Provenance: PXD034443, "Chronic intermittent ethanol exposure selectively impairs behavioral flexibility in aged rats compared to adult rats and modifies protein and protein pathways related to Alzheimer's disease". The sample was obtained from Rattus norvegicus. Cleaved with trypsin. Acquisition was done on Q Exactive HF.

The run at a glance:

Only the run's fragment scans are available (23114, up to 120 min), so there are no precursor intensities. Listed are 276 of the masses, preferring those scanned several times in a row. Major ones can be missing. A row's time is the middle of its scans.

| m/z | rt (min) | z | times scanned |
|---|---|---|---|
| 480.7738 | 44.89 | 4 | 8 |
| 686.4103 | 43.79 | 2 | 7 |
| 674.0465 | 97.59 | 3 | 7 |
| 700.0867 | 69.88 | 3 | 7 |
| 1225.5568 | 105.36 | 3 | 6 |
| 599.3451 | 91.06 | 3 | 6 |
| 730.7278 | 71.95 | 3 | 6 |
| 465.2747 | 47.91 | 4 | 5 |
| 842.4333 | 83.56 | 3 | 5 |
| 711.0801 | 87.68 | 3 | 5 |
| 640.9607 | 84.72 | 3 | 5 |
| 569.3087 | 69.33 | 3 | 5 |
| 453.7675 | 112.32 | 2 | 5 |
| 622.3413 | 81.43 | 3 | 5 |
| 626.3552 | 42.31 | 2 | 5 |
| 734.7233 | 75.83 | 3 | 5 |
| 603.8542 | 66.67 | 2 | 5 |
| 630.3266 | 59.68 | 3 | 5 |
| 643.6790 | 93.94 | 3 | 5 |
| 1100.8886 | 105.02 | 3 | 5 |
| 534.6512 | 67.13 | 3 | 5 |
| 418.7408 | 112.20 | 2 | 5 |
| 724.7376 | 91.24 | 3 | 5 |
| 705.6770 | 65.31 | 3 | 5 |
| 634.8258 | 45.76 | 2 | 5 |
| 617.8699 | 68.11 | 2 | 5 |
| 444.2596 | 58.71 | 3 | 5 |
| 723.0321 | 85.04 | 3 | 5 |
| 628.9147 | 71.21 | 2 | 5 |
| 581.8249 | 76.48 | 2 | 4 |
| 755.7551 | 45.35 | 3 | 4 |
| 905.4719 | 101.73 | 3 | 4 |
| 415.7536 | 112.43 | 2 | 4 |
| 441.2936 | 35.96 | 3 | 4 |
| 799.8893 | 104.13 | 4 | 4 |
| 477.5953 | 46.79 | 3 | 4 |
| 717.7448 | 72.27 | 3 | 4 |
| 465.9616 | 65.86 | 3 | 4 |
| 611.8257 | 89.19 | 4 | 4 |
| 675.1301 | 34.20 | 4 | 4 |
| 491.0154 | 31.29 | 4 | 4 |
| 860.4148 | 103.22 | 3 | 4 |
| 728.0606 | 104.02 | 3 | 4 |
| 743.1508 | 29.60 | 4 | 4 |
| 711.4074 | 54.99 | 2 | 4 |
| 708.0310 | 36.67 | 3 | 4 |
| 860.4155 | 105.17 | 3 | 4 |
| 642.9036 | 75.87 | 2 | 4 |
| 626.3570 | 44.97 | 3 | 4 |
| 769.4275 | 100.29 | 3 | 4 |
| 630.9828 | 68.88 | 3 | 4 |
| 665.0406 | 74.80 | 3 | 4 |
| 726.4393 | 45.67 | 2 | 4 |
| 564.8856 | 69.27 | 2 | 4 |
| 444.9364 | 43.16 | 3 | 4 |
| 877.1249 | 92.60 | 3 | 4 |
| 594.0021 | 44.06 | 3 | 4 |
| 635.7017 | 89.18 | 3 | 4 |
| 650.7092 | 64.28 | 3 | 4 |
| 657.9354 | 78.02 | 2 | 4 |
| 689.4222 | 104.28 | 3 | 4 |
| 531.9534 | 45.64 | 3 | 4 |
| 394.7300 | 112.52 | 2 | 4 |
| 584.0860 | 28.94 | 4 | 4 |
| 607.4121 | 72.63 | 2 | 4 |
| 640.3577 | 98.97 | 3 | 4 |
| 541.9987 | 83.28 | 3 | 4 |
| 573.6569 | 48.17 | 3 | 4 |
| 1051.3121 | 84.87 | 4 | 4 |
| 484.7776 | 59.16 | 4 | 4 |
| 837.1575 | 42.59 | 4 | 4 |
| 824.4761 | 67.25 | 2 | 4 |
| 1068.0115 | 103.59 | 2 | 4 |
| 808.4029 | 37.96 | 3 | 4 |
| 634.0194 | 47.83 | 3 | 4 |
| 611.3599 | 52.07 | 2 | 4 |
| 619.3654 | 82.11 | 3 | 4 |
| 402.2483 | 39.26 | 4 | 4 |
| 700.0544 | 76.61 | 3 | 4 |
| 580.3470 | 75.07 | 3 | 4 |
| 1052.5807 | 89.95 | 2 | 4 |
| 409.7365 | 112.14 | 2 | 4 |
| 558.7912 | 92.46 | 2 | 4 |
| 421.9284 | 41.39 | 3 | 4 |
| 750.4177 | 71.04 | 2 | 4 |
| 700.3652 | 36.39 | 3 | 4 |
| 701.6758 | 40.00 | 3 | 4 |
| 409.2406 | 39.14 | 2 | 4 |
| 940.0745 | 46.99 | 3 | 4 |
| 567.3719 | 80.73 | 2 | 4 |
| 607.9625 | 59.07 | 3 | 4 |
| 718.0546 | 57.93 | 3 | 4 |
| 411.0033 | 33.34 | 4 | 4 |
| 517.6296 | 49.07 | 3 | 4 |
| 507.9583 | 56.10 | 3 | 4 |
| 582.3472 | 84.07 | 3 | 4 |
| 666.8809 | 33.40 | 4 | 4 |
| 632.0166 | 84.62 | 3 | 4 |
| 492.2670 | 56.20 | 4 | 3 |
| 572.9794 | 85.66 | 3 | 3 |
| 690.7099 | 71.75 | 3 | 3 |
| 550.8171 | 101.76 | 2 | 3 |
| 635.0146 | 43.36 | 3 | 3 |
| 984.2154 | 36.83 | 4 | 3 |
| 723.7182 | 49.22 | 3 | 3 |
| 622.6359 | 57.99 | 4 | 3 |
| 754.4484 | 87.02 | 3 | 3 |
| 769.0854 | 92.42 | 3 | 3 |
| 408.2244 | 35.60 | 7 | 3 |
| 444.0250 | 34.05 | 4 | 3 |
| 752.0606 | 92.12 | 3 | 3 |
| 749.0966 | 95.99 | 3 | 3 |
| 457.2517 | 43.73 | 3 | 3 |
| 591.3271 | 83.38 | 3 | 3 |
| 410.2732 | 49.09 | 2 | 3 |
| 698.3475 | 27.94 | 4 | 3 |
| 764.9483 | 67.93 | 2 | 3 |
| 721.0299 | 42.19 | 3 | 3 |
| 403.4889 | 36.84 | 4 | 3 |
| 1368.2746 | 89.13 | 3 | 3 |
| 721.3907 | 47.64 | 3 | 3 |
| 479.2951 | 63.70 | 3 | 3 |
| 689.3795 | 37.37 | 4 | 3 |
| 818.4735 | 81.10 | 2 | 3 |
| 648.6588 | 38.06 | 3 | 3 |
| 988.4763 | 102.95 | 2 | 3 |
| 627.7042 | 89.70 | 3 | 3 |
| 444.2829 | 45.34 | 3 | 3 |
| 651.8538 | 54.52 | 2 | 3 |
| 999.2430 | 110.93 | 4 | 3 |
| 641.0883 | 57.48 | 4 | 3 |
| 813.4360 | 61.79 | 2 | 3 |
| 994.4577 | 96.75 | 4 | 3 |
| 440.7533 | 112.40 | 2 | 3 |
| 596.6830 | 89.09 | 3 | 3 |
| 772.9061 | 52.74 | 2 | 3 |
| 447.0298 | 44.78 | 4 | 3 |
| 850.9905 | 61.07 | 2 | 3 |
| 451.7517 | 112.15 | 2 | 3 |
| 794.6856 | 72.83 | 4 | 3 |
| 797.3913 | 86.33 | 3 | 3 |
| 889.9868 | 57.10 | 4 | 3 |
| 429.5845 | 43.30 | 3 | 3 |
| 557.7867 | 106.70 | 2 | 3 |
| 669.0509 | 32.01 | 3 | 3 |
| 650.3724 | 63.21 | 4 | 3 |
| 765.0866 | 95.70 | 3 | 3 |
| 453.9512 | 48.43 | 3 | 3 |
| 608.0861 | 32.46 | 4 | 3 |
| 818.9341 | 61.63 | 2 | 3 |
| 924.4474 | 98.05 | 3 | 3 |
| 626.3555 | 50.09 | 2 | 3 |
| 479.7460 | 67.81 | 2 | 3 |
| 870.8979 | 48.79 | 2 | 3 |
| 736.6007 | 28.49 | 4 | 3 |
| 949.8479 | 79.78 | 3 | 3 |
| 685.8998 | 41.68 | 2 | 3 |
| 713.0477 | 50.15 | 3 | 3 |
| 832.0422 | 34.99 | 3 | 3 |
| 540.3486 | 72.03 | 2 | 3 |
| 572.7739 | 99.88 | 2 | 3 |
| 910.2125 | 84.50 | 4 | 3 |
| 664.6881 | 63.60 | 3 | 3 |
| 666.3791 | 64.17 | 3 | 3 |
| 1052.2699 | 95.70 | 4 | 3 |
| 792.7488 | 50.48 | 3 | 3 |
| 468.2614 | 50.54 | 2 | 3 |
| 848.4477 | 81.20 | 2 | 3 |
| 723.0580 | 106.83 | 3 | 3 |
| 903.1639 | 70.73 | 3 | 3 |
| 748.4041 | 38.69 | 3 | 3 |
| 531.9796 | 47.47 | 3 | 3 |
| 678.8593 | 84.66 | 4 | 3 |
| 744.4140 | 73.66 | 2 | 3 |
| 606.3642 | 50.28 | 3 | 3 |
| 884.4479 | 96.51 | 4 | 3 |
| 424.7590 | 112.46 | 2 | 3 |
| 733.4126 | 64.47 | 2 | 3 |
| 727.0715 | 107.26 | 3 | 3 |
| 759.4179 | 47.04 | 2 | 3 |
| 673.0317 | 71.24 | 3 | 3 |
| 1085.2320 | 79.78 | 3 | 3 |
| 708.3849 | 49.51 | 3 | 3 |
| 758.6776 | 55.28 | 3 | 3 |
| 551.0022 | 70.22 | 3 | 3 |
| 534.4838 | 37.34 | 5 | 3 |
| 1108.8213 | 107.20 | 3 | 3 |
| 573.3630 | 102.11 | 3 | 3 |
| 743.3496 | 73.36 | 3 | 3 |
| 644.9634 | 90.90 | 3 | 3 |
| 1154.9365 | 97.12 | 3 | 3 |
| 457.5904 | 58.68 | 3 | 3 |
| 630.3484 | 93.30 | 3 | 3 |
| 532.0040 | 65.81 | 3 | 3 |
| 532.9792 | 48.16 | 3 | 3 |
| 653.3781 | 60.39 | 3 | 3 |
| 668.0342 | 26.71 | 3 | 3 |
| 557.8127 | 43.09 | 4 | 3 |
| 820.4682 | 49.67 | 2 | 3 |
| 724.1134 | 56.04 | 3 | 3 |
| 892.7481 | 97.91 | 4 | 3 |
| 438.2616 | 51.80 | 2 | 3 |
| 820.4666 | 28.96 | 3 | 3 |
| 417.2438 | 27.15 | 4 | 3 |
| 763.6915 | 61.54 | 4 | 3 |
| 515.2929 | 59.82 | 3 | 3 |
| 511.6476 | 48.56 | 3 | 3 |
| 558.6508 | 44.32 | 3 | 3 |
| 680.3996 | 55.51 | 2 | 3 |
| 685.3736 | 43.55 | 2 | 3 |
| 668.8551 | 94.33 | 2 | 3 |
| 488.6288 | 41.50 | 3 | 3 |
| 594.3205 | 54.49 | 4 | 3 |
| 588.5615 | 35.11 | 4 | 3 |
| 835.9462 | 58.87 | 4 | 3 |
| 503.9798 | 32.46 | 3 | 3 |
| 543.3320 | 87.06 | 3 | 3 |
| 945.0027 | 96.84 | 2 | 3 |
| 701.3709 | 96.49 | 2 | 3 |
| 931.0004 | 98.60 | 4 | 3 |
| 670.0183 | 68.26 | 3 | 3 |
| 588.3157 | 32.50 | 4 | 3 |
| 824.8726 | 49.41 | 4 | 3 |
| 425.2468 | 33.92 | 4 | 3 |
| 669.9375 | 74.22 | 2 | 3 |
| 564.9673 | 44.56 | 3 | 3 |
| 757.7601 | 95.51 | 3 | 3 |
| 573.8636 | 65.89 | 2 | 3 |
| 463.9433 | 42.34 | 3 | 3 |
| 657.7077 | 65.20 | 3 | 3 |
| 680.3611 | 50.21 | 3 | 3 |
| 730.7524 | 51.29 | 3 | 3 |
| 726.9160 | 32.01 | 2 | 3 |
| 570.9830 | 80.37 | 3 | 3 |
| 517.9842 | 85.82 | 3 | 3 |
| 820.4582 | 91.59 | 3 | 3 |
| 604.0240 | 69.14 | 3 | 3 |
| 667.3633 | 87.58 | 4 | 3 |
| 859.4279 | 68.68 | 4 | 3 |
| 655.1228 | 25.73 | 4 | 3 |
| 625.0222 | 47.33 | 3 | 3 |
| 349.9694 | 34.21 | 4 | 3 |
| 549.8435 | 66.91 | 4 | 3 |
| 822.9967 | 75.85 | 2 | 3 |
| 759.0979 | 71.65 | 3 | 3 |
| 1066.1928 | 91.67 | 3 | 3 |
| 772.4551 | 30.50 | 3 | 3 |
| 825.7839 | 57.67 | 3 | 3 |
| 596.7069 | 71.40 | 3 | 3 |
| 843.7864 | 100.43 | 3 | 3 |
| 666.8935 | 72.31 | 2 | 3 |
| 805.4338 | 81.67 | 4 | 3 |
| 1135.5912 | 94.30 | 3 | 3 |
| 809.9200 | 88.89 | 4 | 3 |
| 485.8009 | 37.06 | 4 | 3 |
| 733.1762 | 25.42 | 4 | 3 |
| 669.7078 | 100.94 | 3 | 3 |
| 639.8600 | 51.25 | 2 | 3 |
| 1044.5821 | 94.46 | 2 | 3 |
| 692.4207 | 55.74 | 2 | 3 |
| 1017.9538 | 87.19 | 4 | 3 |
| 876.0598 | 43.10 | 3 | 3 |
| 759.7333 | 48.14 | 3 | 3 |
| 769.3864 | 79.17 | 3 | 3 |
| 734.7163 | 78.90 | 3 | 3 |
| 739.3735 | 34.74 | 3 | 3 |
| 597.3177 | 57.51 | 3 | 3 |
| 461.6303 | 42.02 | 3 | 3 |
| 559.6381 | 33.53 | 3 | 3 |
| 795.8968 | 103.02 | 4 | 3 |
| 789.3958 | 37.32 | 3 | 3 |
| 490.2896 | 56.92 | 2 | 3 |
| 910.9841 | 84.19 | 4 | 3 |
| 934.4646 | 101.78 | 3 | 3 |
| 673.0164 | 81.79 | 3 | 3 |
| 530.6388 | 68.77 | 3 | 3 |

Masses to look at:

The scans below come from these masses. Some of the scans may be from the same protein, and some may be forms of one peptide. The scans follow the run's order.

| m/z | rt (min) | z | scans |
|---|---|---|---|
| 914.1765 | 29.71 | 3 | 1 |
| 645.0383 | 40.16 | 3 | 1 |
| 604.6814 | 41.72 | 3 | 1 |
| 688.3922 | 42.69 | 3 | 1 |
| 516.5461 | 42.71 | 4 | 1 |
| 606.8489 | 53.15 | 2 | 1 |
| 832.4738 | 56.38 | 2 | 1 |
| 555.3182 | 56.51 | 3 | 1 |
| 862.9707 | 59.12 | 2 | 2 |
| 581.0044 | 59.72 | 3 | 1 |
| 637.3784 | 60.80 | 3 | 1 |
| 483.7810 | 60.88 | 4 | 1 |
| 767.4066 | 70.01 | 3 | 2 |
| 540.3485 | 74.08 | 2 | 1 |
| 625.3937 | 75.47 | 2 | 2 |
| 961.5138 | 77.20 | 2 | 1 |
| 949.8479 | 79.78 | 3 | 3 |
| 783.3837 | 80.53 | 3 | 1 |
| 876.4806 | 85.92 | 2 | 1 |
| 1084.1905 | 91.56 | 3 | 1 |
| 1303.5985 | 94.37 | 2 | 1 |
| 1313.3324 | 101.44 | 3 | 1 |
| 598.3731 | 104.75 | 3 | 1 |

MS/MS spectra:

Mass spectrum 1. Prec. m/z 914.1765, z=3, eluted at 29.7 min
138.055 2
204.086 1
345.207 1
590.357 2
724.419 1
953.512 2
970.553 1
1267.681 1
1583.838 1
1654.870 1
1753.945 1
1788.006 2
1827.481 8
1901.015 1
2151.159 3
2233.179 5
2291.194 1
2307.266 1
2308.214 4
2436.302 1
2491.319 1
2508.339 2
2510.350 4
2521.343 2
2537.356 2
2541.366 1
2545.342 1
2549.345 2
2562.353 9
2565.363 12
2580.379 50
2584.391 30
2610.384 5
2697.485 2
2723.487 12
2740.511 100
Labelled peaks: 724.419 -> y4, 970.553 -> y6, 1788.006 -> y14, 2151.159 -> y17, 2307.266 -> y18, 590.357 -> b2, 953.512 -> b5, 1267.681 -> b8, 2233.179 -> b17, 1583.838 -> b11-17, 1654.870 -> b12-17, 1753.945 -> b13-17, 1901.015 -> b14-17, 2740.511 -> precursor
Interpretation: [TMTpro]-ERPHEGTRPVHAVFVSEGK[TMTpro], 90%
From: Coronin-1A (Coro1a, Q91ZN1)

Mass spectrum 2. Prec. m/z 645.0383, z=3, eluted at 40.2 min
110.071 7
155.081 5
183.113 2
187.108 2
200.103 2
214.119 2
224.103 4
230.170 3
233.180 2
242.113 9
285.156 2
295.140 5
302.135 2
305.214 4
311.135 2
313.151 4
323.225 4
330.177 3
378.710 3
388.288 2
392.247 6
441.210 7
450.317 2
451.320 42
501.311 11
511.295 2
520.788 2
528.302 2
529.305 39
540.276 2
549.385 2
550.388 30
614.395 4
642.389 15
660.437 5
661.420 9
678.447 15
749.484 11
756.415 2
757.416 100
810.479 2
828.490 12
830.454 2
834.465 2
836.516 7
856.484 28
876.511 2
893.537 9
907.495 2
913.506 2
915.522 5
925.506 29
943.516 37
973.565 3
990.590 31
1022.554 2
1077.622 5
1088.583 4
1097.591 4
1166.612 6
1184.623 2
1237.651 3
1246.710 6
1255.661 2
Labelled peaks: 451.320 -> y1, 550.388 -> y2, 678.447 -> y3, 749.484 -> y4, 836.516 -> y5, 893.537 -> y6, 990.590 -> y7, 1077.622 -> y8, 392.247 -> b1, 529.305 -> b2, 642.389 -> b3, 757.416 -> b4, 856.484 -> b5, 943.516 -> b6, 520.788 -> b7(2+), 1097.591 -> b8, 1184.623 -> b9, 1255.661 -> b10, 660.437 -> y3-18, 661.420 -> y3-17, 876.511 -> y6-17, 973.565 -> y7-17, 511.295 -> b2-18, 925.506 -> b6-18, 1022.554 -> b7-18, 1166.612 -> b9-18, 1237.651 -> b10-18, 501.311 -> a2, 614.395 -> a3, 828.490 -> a5, 915.522 -> a6, 155.081 -> internal PG, 187.108 -> internal VS, 200.103 -> internal AQ, 224.103 -> internal SPG-18, 242.113 -> internal SPG, 302.135 -> internal DVS, 313.151 -> internal PGSA, 441.210 -> internal PGSAQ, 540.276 -> internal PGSAQV, 110.071 -> imm(H), 305.214 -> intact tag
Interpretation: [TMTpro]-SHIDVSPGSAQVK[TMTpro], 99%
From: Hemoglobin subunit alpha-1/2 (Hba1, P01946) (or a close relative)

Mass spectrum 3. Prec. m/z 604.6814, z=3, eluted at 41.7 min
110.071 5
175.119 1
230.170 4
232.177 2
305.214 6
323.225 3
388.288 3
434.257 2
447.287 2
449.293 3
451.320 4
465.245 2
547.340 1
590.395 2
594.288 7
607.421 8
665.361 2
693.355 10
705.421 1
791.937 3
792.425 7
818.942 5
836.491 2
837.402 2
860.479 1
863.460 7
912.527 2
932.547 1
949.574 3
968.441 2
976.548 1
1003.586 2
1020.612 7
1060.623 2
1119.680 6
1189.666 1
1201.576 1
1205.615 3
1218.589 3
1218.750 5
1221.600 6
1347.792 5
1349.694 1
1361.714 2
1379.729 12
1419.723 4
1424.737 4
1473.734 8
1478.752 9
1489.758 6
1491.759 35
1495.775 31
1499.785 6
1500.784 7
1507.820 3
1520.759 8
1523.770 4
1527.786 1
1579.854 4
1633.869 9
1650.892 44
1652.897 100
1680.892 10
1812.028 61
Labelled peaks: 451.320 -> y1, 607.421 -> y2, 836.491 -> y4, 949.574 -> y5, 1020.612 -> y6, 1119.680 -> y7, 1218.750 -> y8, 1347.792 -> y9, 465.245 -> b1, 594.288 -> b2, 693.355 -> b3, 792.425 -> b4, 863.460 -> b5, 976.548 -> b6, 1205.615 -> b8, 1361.714 -> b9, 590.395 -> y2-17, 705.421 -> y3-17, 932.547 -> y5-17, 1003.586 -> y6-17, 665.361 -> a3, 1812.028 -> precursor, 305.214 -> intact tag
Interpretation: [TMTpro]-C[Carbamidomethyl]EVVALNDRK[TMTpro], 99%
From: Junctional adhesion molecule C (Jam3, Q68FQ2)

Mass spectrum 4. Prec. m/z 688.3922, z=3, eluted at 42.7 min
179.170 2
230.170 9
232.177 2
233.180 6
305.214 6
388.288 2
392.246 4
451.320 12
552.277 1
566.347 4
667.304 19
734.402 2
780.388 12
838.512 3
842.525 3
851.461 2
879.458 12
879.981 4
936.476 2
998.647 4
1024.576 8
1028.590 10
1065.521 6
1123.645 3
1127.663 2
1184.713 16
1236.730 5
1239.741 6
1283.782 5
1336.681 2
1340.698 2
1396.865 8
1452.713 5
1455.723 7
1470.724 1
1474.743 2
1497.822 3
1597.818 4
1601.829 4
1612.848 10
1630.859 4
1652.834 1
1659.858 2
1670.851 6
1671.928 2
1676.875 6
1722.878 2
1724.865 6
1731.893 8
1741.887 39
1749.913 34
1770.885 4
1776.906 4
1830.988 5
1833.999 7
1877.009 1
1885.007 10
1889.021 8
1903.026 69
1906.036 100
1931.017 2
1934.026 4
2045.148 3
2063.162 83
Labelled peaks: 451.320 -> y1, 566.347 -> y2, 998.647 -> y3, 1184.713 -> y5, 1283.782 -> y6, 1396.865 -> y7, 1671.928 -> y9, 392.246 -> b1, 552.277 -> b2, 667.304 -> b3, 780.388 -> b4, 879.458 -> b5, 936.476 -> b6, 1065.521 -> b7, 1497.822 -> b8, 1612.848 -> b9, 851.461 -> a5, 2063.162 -> precursor, 305.214 -> intact tag
Interpretation: [TMTpro]-SC[Carbamidomethyl]DLVGEK[TMTpro]DK[TMTpro], 99%
From: Cation-dependent mannose-6-phosphate receptor (M6pr, Q6AY20)

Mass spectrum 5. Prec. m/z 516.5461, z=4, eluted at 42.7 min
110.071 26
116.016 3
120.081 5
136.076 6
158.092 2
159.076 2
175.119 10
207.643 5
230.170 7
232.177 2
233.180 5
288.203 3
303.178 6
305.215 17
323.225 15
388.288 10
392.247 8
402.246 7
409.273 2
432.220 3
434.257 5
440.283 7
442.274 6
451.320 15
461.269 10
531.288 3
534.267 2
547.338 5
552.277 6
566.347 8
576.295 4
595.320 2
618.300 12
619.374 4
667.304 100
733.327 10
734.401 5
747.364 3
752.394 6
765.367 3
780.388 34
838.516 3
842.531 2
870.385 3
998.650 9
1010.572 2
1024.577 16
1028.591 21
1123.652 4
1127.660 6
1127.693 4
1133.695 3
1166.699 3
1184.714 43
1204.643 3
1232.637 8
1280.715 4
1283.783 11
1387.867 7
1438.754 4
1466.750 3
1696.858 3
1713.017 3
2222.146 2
The same neutral mass as scan 4, at another charge and at about the same time. Shared peaks include that scan's b2, b3, b4, y1, y2, y3, y5 and y6.
Labelled peaks: 451.320 -> y1, 566.347 -> y2, 998.650 -> y3, 1127.693 -> y4, 1184.714 -> y5, 1283.783 -> y6, 392.247 -> b1, 552.277 -> b2, 667.304 -> b3, 780.388 -> b4, 1166.699 -> y5-18, 534.267 -> b2-18, 752.394 -> a4, 619.374 -> internal GEK[TMTpro], 734.401 -> internal GEK[TMTpro]D, 305.215 -> intact tag
Interpretation: [TMTpro]-SC[Carbamidomethyl]DLVGEK[TMTpro]DK[TMTpro], 99%
From: Cation-dependent mannose-6-phosphate receptor (M6pr, Q6AY20)

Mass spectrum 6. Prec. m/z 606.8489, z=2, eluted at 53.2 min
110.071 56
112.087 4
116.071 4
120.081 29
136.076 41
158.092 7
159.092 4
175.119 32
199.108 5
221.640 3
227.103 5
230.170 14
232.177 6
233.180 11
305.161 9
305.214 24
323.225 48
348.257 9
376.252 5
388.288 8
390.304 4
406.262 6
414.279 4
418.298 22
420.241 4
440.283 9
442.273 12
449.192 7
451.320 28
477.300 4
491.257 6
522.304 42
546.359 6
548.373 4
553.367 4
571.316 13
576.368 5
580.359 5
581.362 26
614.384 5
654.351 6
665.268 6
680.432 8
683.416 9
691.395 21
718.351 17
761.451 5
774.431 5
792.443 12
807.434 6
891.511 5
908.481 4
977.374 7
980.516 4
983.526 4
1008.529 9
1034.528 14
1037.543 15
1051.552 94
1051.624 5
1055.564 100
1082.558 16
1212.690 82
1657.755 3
Labelled peaks: 175.119 -> y1, 522.304 -> y4, 807.434 -> y7, 406.262 -> b1, 477.300 -> b2, 576.368 -> b3, 691.395 -> b4, 792.443 -> b5, 891.511 -> b6, 158.092 -> y1-17, 305.161 -> y2-17, 774.431 -> b5-18, 548.373 -> a3, 1212.690 -> precursor, 112.087 -> imm(R-17), 120.081 -> imm(F), 305.214 -> intact tag
Interpretation: [TMTpro]-TAVDTVFR, 99%
From: Kelch-like 9 (Drosophila) (Klhl9, B5DEL5)

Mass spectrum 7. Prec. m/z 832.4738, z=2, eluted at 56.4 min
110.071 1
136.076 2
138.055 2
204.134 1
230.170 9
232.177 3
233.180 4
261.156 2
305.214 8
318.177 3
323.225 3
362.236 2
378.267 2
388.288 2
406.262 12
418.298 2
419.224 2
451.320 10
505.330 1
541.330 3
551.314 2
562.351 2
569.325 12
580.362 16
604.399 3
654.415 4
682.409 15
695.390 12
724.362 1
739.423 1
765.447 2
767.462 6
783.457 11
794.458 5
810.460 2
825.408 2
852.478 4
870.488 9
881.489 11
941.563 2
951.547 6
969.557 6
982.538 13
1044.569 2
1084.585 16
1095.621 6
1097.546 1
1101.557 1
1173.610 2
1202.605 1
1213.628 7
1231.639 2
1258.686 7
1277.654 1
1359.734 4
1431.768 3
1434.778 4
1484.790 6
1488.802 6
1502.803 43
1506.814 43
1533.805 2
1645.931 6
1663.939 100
Labelled peaks: 451.320 -> y1, 580.362 -> y2, 695.390 -> y3, 794.458 -> y4, 881.489 -> y5, 982.538 -> y6, 1095.621 -> y7, 1258.686 -> y8, 406.262 -> b1, 569.325 -> b2, 682.409 -> b3, 783.457 -> b4, 870.488 -> b5, 969.557 -> b6, 1084.585 -> b7, 1213.628 -> b8, 562.351 -> y2-18, 551.314 -> b2-18, 765.447 -> b4-18, 852.478 -> b5-18, 951.547 -> b6-18, 378.267 -> a1, 541.330 -> a2, 654.415 -> a3, 941.563 -> a6, 1663.939 -> precursor, 136.076 -> imm(Y), 305.214 -> intact tag
Interpretation: [TMTpro]-TYLTSVDEK[TMTpro], 99%
From: Apolipoprotein C-II (Apoc2, G3V8D4)

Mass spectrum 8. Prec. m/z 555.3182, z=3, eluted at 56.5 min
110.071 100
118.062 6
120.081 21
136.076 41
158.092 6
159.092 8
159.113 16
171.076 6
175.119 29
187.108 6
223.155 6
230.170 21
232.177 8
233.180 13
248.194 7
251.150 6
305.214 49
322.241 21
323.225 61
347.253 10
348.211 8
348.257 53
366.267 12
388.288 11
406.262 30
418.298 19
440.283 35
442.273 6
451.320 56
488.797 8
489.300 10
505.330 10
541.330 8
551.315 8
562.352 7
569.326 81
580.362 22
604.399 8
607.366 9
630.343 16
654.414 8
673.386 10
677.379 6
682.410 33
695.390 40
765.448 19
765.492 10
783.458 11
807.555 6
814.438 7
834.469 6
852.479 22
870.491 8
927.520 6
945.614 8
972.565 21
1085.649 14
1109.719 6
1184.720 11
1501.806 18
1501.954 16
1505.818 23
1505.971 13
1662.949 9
Same neutral mass as scan 7, at another charge and at about the same time. Recurring here: that scan's b1, b2, b3, b4, b5, y1, y2 and y3.
Labelled peaks: 451.320 -> y1, 580.362 -> y2, 695.390 -> y3, 406.262 -> b1, 569.326 -> b2, 682.410 -> b3, 783.458 -> b4, 870.491 -> b5, 562.352 -> y2-18, 677.379 -> y3-18, 551.315 -> b2-18, 765.448 -> b4-18, 852.479 -> b5-18, 541.330 -> a2, 654.414 -> a3, 136.076 -> imm(Y), 305.214 -> intact tag
Interpretation: [TMTpro]-TYLTSVDEK[TMTpro], 99%
From: Apolipoprotein C-II (Apoc2, G3V8D4)

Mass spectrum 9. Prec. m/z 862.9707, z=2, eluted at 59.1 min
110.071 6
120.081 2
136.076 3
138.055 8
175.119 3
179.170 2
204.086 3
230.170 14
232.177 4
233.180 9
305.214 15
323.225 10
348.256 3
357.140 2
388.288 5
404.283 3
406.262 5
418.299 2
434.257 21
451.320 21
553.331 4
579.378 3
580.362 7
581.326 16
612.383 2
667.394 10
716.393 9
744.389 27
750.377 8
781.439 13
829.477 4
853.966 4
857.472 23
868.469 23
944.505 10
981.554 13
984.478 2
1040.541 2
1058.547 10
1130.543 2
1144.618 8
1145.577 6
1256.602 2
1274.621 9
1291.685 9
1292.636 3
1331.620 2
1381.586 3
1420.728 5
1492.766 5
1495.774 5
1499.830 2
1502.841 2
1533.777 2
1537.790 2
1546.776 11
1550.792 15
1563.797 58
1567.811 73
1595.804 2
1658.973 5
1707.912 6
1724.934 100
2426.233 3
Labelled peaks: 451.320 -> y1, 580.362 -> y2, 667.394 -> y3, 781.439 -> y4, 868.469 -> y5, 981.554 -> y6, 1144.618 -> y7, 1291.685 -> y8, 434.257 -> b1, 581.326 -> b2, 744.389 -> b3, 857.472 -> b4, 944.505 -> b5, 1058.547 -> b6, 1145.577 -> b7, 1274.621 -> b8, 1040.541 -> b6-18, 1256.602 -> b8-18, 406.262 -> a1, 553.331 -> a2, 716.393 -> a3, 829.477 -> a4, 853.966 -> precursor-18(2+), 1724.934 -> precursor, 120.081 -> imm(F), 136.076 -> imm(Y), 305.214 -> intact tag
Interpretation: [TMTpro]-EFYLSNSEK[TMTpro], 99%
From: Palmitoyltransferase (Zdhhc20, E9PT74)

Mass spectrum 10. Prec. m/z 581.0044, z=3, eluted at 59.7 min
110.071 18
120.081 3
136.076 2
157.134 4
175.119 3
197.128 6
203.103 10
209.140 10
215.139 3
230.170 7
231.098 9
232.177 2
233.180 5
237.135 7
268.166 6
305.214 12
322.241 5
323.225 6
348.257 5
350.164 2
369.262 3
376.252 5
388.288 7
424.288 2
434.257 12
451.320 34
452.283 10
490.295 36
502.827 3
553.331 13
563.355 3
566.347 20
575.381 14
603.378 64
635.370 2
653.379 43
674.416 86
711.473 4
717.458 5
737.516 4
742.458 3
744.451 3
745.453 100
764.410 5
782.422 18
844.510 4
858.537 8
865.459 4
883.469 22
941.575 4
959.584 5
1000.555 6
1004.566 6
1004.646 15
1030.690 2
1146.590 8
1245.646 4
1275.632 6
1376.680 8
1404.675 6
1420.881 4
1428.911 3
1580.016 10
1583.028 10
Labelled peaks: 451.320 -> y1, 566.347 -> y2, 653.379 -> y3, 782.422 -> y4, 883.469 -> y5, 376.252 -> b1, 490.295 -> b2, 603.378 -> b3, 674.416 -> b4, 745.453 -> b5, 858.537 -> b6, 959.584 -> b7, 635.370 -> y3-18, 764.410 -> y4-18, 865.459 -> y5-18, 941.575 -> b7-18, 348.257 -> a1, 575.381 -> a3, 717.458 -> a5, 197.128 -> internal IT-18, 203.103 -> internal TE-28, 215.139 -> internal IT, 231.098 -> internal TE, 305.214 -> intact tag
Interpretation: [TMTpro]-ANIAAITESDK[TMTpro], 99%
From: Beta-secretase 1 (Bace1, P56819)

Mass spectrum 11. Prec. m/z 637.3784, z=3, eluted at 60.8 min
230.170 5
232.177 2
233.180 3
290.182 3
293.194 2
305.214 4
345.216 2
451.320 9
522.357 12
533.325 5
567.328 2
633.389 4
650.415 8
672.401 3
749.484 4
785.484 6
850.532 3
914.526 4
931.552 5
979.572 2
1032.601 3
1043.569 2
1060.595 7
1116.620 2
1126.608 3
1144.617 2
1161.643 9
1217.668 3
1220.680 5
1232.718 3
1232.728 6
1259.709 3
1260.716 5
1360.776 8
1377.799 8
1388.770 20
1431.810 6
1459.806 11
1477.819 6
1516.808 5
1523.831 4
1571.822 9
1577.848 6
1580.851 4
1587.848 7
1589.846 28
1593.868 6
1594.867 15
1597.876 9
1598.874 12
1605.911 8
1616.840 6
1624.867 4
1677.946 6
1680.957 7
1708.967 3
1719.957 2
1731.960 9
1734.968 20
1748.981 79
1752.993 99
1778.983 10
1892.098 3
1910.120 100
Labelled peaks: 451.320 -> y1, 522.357 -> y2, 650.415 -> y3, 749.484 -> y4, 850.532 -> y5, 979.572 -> y6, 1377.799 -> y9, 533.325 -> b2, 345.216 -> b3(2+), 931.552 -> b5, 1060.595 -> b6, 1161.643 -> b7, 1260.716 -> b8, 1388.770 -> b9, 1459.806 -> b10, 633.389 -> y3-17, 1360.776 -> y9-17, 672.401 -> b3-17, 785.484 -> b4-17, 914.526 -> b5-17, 1043.569 -> b6-17, 1144.617 -> b7-17, 1032.601 -> a6, 1232.718 -> a8, 1431.810 -> a10, 1910.120 -> precursor, 305.214 -> intact tag
Interpretation: [TMTpro]-LDRLEETVQAK[TMTpro], 99%
From: Coronin-1A (Coro1a, Q91ZN1)

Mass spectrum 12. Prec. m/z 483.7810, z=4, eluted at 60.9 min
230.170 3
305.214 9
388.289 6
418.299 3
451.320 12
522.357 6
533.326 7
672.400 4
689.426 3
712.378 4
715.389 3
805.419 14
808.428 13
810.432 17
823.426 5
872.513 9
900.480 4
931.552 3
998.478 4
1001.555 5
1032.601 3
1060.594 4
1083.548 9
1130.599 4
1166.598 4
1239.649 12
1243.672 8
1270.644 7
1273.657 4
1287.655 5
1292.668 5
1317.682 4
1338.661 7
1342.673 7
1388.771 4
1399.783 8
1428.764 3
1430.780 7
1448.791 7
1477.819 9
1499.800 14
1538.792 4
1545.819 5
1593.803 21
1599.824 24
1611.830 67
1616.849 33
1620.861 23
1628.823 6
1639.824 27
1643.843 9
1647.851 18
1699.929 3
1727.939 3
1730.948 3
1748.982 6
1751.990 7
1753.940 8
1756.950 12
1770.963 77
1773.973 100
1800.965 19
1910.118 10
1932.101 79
Labelled peaks: none
Interpretation: none found

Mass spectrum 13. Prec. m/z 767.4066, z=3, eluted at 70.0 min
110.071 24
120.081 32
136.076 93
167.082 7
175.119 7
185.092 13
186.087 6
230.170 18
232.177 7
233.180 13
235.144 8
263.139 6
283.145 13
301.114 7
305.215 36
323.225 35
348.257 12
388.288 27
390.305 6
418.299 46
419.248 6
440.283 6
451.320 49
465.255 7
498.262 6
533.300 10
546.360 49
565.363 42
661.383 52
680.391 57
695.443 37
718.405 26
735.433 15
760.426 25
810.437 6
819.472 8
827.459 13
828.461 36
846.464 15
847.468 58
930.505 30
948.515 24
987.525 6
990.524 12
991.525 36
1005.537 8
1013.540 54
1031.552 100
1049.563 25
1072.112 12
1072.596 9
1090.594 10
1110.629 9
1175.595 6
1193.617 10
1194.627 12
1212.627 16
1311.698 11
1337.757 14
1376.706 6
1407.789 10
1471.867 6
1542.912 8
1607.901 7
Labelled peaks: 451.320 -> y1, 565.363 -> y2, 680.391 -> y3, 827.459 -> y4, 990.524 -> y5, 418.299 -> b1, 546.360 -> b2, 661.383 -> b3, 718.405 -> b4, 846.464 -> b5, 810.437 -> y4-17, 828.461 -> b5-18, 1193.617 -> b8-18, 390.305 -> a1, 186.087 -> internal GQ, 235.144 -> internal YV-28, 263.139 -> internal YV, 301.114 -> internal QDG, 120.081 -> imm(F), 136.076 -> imm(Y), 305.215 -> intact tag, 1194.627 -> b8-18+i
Interpretation: [TMTpro]-IQDGQTTYVYFDNK[TMTpro], 99%
From: Junctional adhesion molecule C (Jam3, Q68FQ2)

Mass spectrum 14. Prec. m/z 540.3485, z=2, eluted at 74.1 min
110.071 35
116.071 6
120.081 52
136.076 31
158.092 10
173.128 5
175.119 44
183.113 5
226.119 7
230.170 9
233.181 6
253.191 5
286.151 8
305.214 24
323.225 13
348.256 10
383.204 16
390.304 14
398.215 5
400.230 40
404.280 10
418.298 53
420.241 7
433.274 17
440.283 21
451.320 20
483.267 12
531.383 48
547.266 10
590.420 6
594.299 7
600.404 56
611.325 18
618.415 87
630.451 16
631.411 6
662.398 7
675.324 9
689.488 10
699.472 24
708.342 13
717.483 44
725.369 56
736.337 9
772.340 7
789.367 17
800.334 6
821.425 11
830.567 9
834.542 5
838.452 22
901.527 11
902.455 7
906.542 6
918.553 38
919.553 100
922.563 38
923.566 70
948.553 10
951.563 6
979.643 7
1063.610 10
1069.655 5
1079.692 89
Labelled peaks: 175.119 -> y1, 662.398 -> y6, 418.298 -> b1, 531.383 -> b2, 630.451 -> b3, 834.542 -> b5, 158.092 -> y1-17, 286.151 -> y3-17, 390.304 -> a1, 1079.692 -> precursor, 120.081 -> imm(F), 305.214 -> intact tag
Interpretation: [TMTpro]-LLVFGAR, 95%
From: Progestin and adipoQ receptor family member IV (Paqr4, A0A8I6A5M9)

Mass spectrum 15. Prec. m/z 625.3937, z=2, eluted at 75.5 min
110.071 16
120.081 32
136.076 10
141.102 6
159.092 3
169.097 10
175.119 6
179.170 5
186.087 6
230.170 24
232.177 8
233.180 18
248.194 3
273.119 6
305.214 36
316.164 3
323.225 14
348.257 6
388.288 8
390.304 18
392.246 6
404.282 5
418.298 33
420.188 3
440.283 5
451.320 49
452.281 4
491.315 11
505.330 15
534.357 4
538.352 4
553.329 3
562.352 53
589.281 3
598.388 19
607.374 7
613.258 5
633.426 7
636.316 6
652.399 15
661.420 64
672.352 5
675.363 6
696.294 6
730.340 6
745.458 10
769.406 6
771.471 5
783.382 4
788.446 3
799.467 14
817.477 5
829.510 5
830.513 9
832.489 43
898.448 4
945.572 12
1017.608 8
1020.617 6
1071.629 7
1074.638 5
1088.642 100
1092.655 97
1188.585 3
Labelled peaks: none
Interpretation: no peptide assigned

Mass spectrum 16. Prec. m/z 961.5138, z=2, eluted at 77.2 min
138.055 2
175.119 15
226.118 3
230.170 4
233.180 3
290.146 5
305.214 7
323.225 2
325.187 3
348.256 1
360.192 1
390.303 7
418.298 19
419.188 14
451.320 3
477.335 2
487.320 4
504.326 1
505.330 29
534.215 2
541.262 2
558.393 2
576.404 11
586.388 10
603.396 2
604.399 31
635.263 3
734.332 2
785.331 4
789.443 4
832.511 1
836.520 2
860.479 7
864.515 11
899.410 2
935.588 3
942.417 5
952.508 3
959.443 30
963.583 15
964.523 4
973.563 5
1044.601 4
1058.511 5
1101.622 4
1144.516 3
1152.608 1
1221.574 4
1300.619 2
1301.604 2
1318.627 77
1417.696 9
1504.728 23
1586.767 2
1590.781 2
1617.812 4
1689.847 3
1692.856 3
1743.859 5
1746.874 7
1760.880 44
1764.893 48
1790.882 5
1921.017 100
Labelled peaks: 175.119 -> y1, 290.146 -> y2, 419.188 -> y3, 534.215 -> y4, 635.263 -> y5, 734.332 -> y6, 959.443 -> y8, 1058.511 -> y9, 1221.574 -> y10, 1318.627 -> y11, 1417.696 -> y12, 1504.728 -> y13, 418.298 -> b1, 505.330 -> b2, 604.399 -> b3, 864.515 -> b5, 963.583 -> b6, 942.417 -> y8-17, 1300.619 -> y11-18, 1301.604 -> y11-17, 487.320 -> b2-18, 586.388 -> b3-18, 390.303 -> a1, 477.335 -> a2, 576.404 -> a3, 836.520 -> a5, 935.588 -> a6, 952.508 -> precursor-18(2+), 226.118 -> internal PQ, 325.187 -> internal VPQ, 360.192 -> internal VPY, 541.262 -> internal PQVTD, 305.214 -> intact tag
Interpretation: [TMTpro]-LSVPYVPQVTDEDR, 99%
From: EFR3 homolog A (Efr3a, A0ABK0LXL3)

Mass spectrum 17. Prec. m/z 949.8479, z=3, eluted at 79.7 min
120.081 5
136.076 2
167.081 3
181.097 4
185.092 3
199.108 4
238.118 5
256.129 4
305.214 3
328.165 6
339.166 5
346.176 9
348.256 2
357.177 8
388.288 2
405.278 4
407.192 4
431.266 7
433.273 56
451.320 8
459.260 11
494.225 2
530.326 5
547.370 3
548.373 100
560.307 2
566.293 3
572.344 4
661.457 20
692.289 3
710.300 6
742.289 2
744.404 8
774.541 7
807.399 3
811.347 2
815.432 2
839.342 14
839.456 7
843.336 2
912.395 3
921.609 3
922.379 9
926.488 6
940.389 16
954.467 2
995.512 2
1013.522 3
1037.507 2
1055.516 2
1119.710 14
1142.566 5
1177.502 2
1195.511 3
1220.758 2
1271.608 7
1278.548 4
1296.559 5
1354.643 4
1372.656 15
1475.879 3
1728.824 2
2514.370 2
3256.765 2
Labelled peaks: 451.320 -> y1, 548.373 -> y2, 661.457 -> y3, 774.541 -> y4, 921.609 -> y5, 1119.710 -> y7, 1220.758 -> y8, 1475.879 -> y11, 433.273 -> b1, 530.326 -> b2, 839.456 -> b5, 926.488 -> b6, 1013.522 -> b7, 1142.566 -> b8, 1271.608 -> b9, 1372.656 -> b10, 1728.824 -> b14, 995.512 -> b7-18, 1354.643 -> b10-18, 405.278 -> a1, 167.081 -> internal PS-18, 181.097 -> internal TP-18, 185.092 -> internal PS, 199.108 -> internal TP, 238.118 -> internal PSA-18, 256.129 -> internal PSA, 328.165 -> internal PTF-18, 346.176 -> internal PTF, 357.177 -> internal TPSA, 407.192 -> internal PPPD, 459.260 -> internal PTFI, 494.225 -> internal PPPDS, 572.344 -> internal PTFII, 120.081 -> imm(F), 305.214 -> intact tag
Interpretation: [TMTpro]-QPPPDSSEETPSATPTFIIPK[TMTpro], 99%
From: Serine/threonine-protein phosphatase 2A activator (Ptpa, F7FF51)

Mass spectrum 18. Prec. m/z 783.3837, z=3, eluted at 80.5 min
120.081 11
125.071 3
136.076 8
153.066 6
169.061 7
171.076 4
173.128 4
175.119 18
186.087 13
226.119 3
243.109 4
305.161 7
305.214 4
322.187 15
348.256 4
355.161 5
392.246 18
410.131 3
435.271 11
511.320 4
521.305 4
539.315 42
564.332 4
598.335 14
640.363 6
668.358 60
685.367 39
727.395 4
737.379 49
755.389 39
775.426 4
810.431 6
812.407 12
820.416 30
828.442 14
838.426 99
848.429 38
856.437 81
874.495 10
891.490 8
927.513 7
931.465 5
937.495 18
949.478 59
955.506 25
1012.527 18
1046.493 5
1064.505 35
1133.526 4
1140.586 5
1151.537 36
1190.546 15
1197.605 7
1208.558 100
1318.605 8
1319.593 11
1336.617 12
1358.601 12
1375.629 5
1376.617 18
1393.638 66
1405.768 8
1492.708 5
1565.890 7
Labelled peaks: 175.119 -> y1, 322.187 -> y2, 435.271 -> y3, 598.335 -> y4, 685.367 -> y5, 848.429 -> y6, 949.478 -> y7, 1064.505 -> y8, 1151.537 -> y9, 1208.558 -> y10, 1336.617 -> y11, 1393.638 -> y12, 1492.708 -> y13, 392.246 -> b1, 539.315 -> b2, 668.358 -> b3, 755.389 -> b4, 856.437 -> b5, 955.506 -> b6, 1012.527 -> b7, 1140.586 -> b8, 1197.605 -> b9, 305.161 -> y2-17, 931.465 -> y7-18, 1046.493 -> y8-18, 1133.526 -> y9-18, 1190.546 -> y10-18, 1318.605 -> y11-18, 1319.593 -> y11-17, 1375.629 -> y12-18, 1376.617 -> y12-17, 521.305 -> b2-18, 737.379 -> b4-18, 838.426 -> b5-18, 937.495 -> b6-18, 511.320 -> a2, 640.363 -> a3, 727.395 -> a4, 828.442 -> a5, 927.513 -> a6, 186.087 -> internal GQ, 243.109 -> internal GQG, 120.081 -> imm(F), 136.076 -> imm(Y), 305.214 -> intact tag
Interpretation: [TMTpro]-SFESTVGQGSDTYSYIFR, 99%
From: Cation-dependent mannose-6-phosphate receptor (M6pr, Q6AY20)

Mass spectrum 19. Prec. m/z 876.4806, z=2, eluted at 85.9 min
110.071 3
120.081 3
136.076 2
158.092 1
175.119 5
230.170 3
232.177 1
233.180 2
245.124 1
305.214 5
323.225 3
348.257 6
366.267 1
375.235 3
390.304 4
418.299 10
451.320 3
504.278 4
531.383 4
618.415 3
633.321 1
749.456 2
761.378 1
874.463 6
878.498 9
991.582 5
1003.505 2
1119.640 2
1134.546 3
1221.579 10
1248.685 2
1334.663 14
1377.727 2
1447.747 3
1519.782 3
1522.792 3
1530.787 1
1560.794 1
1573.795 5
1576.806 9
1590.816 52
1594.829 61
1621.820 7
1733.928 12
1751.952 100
Labelled peaks: 175.119 -> y1, 375.235 -> y3, 504.278 -> y4, 633.321 -> y5, 761.378 -> y6, 874.463 -> y7, 1003.505 -> y8, 1134.546 -> y9, 1221.579 -> y10, 1334.663 -> y11, 418.299 -> b1, 531.383 -> b2, 618.415 -> b3, 749.456 -> b4, 878.498 -> b5, 991.582 -> b6, 1119.640 -> b7, 1248.685 -> b8, 1377.727 -> b9, 158.092 -> y1-17, 245.124 -> y2-17, 390.304 -> a1, 1751.952 -> precursor, 305.214 -> intact tag
Interpretation: [TMTpro]-LLSMELQEELSR, 99%
From: Canopy 4 homolog (Zebrafish) (Cnpy4, B1WC84)

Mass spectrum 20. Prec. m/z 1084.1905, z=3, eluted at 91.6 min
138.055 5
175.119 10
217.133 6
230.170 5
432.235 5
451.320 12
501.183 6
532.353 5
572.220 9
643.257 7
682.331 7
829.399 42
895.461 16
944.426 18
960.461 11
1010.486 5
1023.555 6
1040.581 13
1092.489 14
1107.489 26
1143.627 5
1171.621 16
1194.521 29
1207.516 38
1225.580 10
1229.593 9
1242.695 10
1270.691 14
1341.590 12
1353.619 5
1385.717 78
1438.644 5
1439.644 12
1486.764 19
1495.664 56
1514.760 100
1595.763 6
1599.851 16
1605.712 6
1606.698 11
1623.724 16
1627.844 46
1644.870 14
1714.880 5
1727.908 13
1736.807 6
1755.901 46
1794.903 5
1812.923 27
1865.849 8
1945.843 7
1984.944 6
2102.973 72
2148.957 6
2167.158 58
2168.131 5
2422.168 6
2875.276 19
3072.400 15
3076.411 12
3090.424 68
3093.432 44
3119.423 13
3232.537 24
Labelled peaks: 175.119 -> y1, 432.235 -> y3, 682.331 -> y5, 829.399 -> y6, 944.426 -> y7, 1107.489 -> y8, 1194.521 -> y9, 1341.590 -> y10, 1438.644 -> y11, 1495.664 -> y12, 1623.724 -> y13, 1736.807 -> y14, 1865.849 -> y15, 532.353 -> b2, 1040.581 -> b7, 1171.621 -> b8, 1270.691 -> b9, 1385.717 -> b10, 1514.760 -> b11, 1627.844 -> b12, 1755.901 -> b13, 1812.923 -> b14, 2422.168 -> b19, 1605.712 -> y13-18, 1606.698 -> y13-17, 1023.555 -> b7-17, 1794.903 -> b14-18, 1143.627 -> a8, 1242.695 -> a9, 1486.764 -> a11, 1599.851 -> a12, 1727.908 -> a13
Interpretation: [TMTpro]-ARPPGQEMVDELQGPFSYDFSYWAR, 99%
From: Nodal modulator 1 (Nomo1, D3ZSA9)

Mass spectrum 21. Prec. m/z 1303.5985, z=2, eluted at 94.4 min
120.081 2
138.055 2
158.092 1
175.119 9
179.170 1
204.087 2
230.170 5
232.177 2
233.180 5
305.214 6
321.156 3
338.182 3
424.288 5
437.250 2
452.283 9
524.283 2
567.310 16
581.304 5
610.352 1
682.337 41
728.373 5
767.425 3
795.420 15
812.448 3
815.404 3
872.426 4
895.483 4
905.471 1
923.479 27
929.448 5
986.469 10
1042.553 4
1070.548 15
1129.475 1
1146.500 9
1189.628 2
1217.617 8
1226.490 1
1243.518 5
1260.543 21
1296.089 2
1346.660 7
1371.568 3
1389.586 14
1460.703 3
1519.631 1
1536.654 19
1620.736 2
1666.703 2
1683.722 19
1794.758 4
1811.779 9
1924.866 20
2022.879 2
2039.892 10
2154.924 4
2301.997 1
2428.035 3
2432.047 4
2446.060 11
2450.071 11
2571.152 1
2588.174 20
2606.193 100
Labelled peaks: 175.119 -> y1, 338.182 -> y2, 437.250 -> y3, 524.283 -> y4, 581.304 -> y5, 728.373 -> y6, 815.404 -> y7, 872.426 -> y8, 929.448 -> y9, 986.469 -> y10, 1146.500 -> y11, 1260.543 -> y12, 1389.586 -> y13, 1536.654 -> y14, 1683.722 -> y15, 1811.779 -> y16, 1924.866 -> y17, 2039.892 -> y18, 2154.924 -> y19, 452.283 -> b1, 567.310 -> b2, 682.337 -> b3, 795.420 -> b4, 923.479 -> b5, 1070.548 -> b6, 1217.617 -> b7, 1346.660 -> b8, 1460.703 -> b9, 1620.736 -> b10, 158.092 -> y1-17, 321.156 -> y2-17, 1129.475 -> y11-17, 1243.518 -> y12-17, 1371.568 -> y13-18, 1519.631 -> y14-17, 1666.703 -> y15-17, 1794.758 -> y16-17, 2022.879 -> y18-17, 905.471 -> b5-18, 424.288 -> a1, 767.425 -> a4, 895.483 -> a5, 1042.553 -> a6, 1189.628 -> a7, 2606.193 -> precursor, 120.081 -> imm(F), 305.214 -> intact tag
Interpretation: [TMTpro]-FDDLQFFENC[Carbamidomethyl]GGGSFGSVYR, 99%
From: Mitogen-activated protein kinase kinase kinase 20 (Map3k20, D4AE17)

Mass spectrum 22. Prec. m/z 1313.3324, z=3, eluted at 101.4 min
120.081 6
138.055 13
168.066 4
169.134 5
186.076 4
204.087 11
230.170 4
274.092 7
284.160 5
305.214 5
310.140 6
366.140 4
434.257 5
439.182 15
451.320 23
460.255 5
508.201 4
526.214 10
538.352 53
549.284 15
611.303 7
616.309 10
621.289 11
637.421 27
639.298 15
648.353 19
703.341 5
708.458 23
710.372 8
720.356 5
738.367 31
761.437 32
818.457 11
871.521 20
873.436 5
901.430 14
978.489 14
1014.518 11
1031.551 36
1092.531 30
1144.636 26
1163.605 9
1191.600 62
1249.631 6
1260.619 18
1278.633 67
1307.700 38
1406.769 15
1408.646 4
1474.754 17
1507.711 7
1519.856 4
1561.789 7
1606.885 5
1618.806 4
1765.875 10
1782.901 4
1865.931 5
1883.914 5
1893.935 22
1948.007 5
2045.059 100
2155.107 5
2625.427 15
Labelled peaks: 451.320 -> y1, 538.352 -> y2, 637.421 -> y3, 708.458 -> y4, 871.521 -> y5, 1031.551 -> y6, 1144.636 -> y7, 1307.700 -> y8, 1406.769 -> y9, 1519.856 -> y10, 1606.885 -> y11, 1948.007 -> y14, 2045.059 -> y15, 434.257 -> b1, 549.284 -> b2, 648.353 -> b3, 761.437 -> b4, 818.457 -> b5, 978.489 -> b6, 1092.531 -> b7, 1191.600 -> b8, 1278.633 -> b9, 1474.754 -> b11, 1561.789 -> b12, 1618.806 -> b13, 1765.875 -> b14, 1893.935 -> b15, 1014.518 -> y6-17, 2155.107 -> y16-18, 1260.619 -> b9-18, 1163.605 -> a8, 1865.931 -> a15, 284.160 -> internal VSP, 310.140 -> internal PPD, 439.182 -> internal PPDE, 526.214 -> internal PPDES, 616.309 -> internal PVSGFQ, 639.298 -> internal PPDESL, 120.081 -> imm(F), 305.214 -> intact tag
Interpretation: [TMTpro]-EDVLGC[Carbamidomethyl]NVSPVSGFQPPDESLVYLC[Carbamidomethyl]YAVSK[TMTpro], 99%
From: Nodal modulator 1 (Nomo1, D3ZSA9)

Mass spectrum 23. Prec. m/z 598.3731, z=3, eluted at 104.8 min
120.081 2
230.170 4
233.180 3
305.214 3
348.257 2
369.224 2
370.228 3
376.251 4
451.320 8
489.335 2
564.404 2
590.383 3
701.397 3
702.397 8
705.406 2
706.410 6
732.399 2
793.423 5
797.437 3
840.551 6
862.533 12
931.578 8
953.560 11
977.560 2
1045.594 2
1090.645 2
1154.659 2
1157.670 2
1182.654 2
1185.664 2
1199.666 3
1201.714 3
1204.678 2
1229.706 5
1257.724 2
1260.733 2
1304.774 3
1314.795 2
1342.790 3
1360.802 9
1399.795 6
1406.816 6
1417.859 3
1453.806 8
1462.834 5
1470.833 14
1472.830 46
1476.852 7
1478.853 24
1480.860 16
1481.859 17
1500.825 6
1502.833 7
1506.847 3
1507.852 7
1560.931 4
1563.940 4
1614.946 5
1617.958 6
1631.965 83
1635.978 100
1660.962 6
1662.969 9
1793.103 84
Labelled peaks: 451.320 -> y1, 564.404 -> y2, 840.551 -> y4, 977.560 -> y5, 1090.645 -> y6, 1304.774 -> y8, 1417.859 -> y9, 376.251 -> b1, 489.335 -> b2, 590.383 -> b3, 953.560 -> b6, 1229.706 -> b8, 1342.790 -> b9, 348.257 -> a1, 1201.714 -> a8, 1314.795 -> a9, 1793.103 -> precursor, 305.214 -> intact tag
Interpretation: [TMTpro]-ALTLLDYLIK[TMTpro] plus a sodium ion in place of a proton (+21.982 Da), site not determined, 35%; alternatively something else, 65%
From: Epsin-2 (Epn2, Q9Z1Z3) (or a close relative), if the peptide is right

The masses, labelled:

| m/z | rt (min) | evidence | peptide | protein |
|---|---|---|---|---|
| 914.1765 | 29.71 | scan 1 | [TMTpro]-ERPHEGTRPVHAVFVSEGK[TMTpro] | Coro1a |
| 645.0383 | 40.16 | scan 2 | [TMTpro]-SHIDVSPGSAQVK[TMTpro] | Hba1 (or a close relative) |
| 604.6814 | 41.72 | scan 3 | [TMTpro]-C[Carbamidomethyl]EVVALNDRK[TMTpro] | Jam3 |
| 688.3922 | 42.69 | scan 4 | [TMTpro]-SC[Carbamidomethyl]DLVGEK[TMTpro]DK[TMTpro] | M6pr |
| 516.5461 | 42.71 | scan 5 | [TMTpro]-SC[Carbamidomethyl]DLVGEK[TMTpro]DK[TMTpro] | M6pr |
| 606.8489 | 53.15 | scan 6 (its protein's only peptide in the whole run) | [TMTpro]-TAVDTVFR | Klhl9 (rests on one peptide) |
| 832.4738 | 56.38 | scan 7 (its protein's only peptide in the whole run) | [TMTpro]-TYLTSVDEK[TMTpro] | Apoc2 (rests on one peptide) |
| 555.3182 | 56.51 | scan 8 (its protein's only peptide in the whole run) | [TMTpro]-TYLTSVDEK[TMTpro] | Apoc2 (rests on one peptide) |
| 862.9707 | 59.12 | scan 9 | [TMTpro]-EFYLSNSEK[TMTpro] | Zdhhc20 |
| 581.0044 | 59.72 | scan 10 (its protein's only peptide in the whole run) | [TMTpro]-ANIAAITESDK[TMTpro] | Bace1 (rests on one peptide) |
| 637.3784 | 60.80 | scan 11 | [TMTpro]-LDRLEETVQAK[TMTpro] | Coro1a |
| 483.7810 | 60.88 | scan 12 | unlabelled | - |
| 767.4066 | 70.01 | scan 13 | [TMTpro]-IQDGQTTYVYFDNK[TMTpro] | Jam3 |
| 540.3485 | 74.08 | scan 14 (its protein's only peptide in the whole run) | [TMTpro]-LLVFGAR | Paqr4 (rests on one peptide) |
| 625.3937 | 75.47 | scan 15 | unlabelled | - |
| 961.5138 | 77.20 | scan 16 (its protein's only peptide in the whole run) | [TMTpro]-LSVPYVPQVTDEDR | Efr3a (rests on one peptide) |
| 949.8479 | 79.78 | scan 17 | [TMTpro]-QPPPDSSEETPSATPTFIIPK[TMTpro] | Ptpa |
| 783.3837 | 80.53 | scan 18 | [TMTpro]-SFESTVGQGSDTYSYIFR | M6pr |
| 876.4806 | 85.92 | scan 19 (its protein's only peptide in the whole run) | [TMTpro]-LLSMELQEELSR | Cnpy4 (rests on one peptide) |
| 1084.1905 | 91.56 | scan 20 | [TMTpro]-ARPPGQEMVDELQGPFSYDFSYWAR | Nomo1 |
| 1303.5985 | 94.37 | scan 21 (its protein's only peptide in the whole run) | [TMTpro]-FDDLQFFENC[Carbamidomethyl]GGGSFGSVYR | Map3k20 (rests on one peptide) |
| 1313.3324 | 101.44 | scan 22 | [TMTpro]-EDVLGC[Carbamidomethyl]NVSPVSGFQPPDESLVYLC[Carbamidomethyl]YAVSK[TMTpro] | Nomo1 |
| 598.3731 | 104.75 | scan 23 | [TMTpro]-ALTLLDYLIK[TMTpro] plus a sodium ion in place of a proton (+21.982 Da), site not determined (only a guess) | Epn2 (or a close relative), if the peptide is right |

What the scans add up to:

- Scans 1 and 11: 2 peptides of Coronin-1A (Coro1a, Q91ZN1). These scans cover residues 215-233 and 451-461 of its 461 residues.
- Scans 3 and 13: 2 peptides of Junctional adhesion molecule C (Jam3, Q68FQ2). These scans cover residues 70-83 and 115-124 of its 310 residues.
- Scans 4, 5 and 18: 2 peptides of Cation-dependent mannose-6-phosphate receptor (M6pr, Q6AY20). These scans cover residues 32-41 and 60-77 of its 278 residues.
- Scans 20 and 22: 2 peptides of Nodal modulator 1 (Nomo1, D3ZSA9). These scans cover residues 237-266 and 726-750 of its 1230 residues.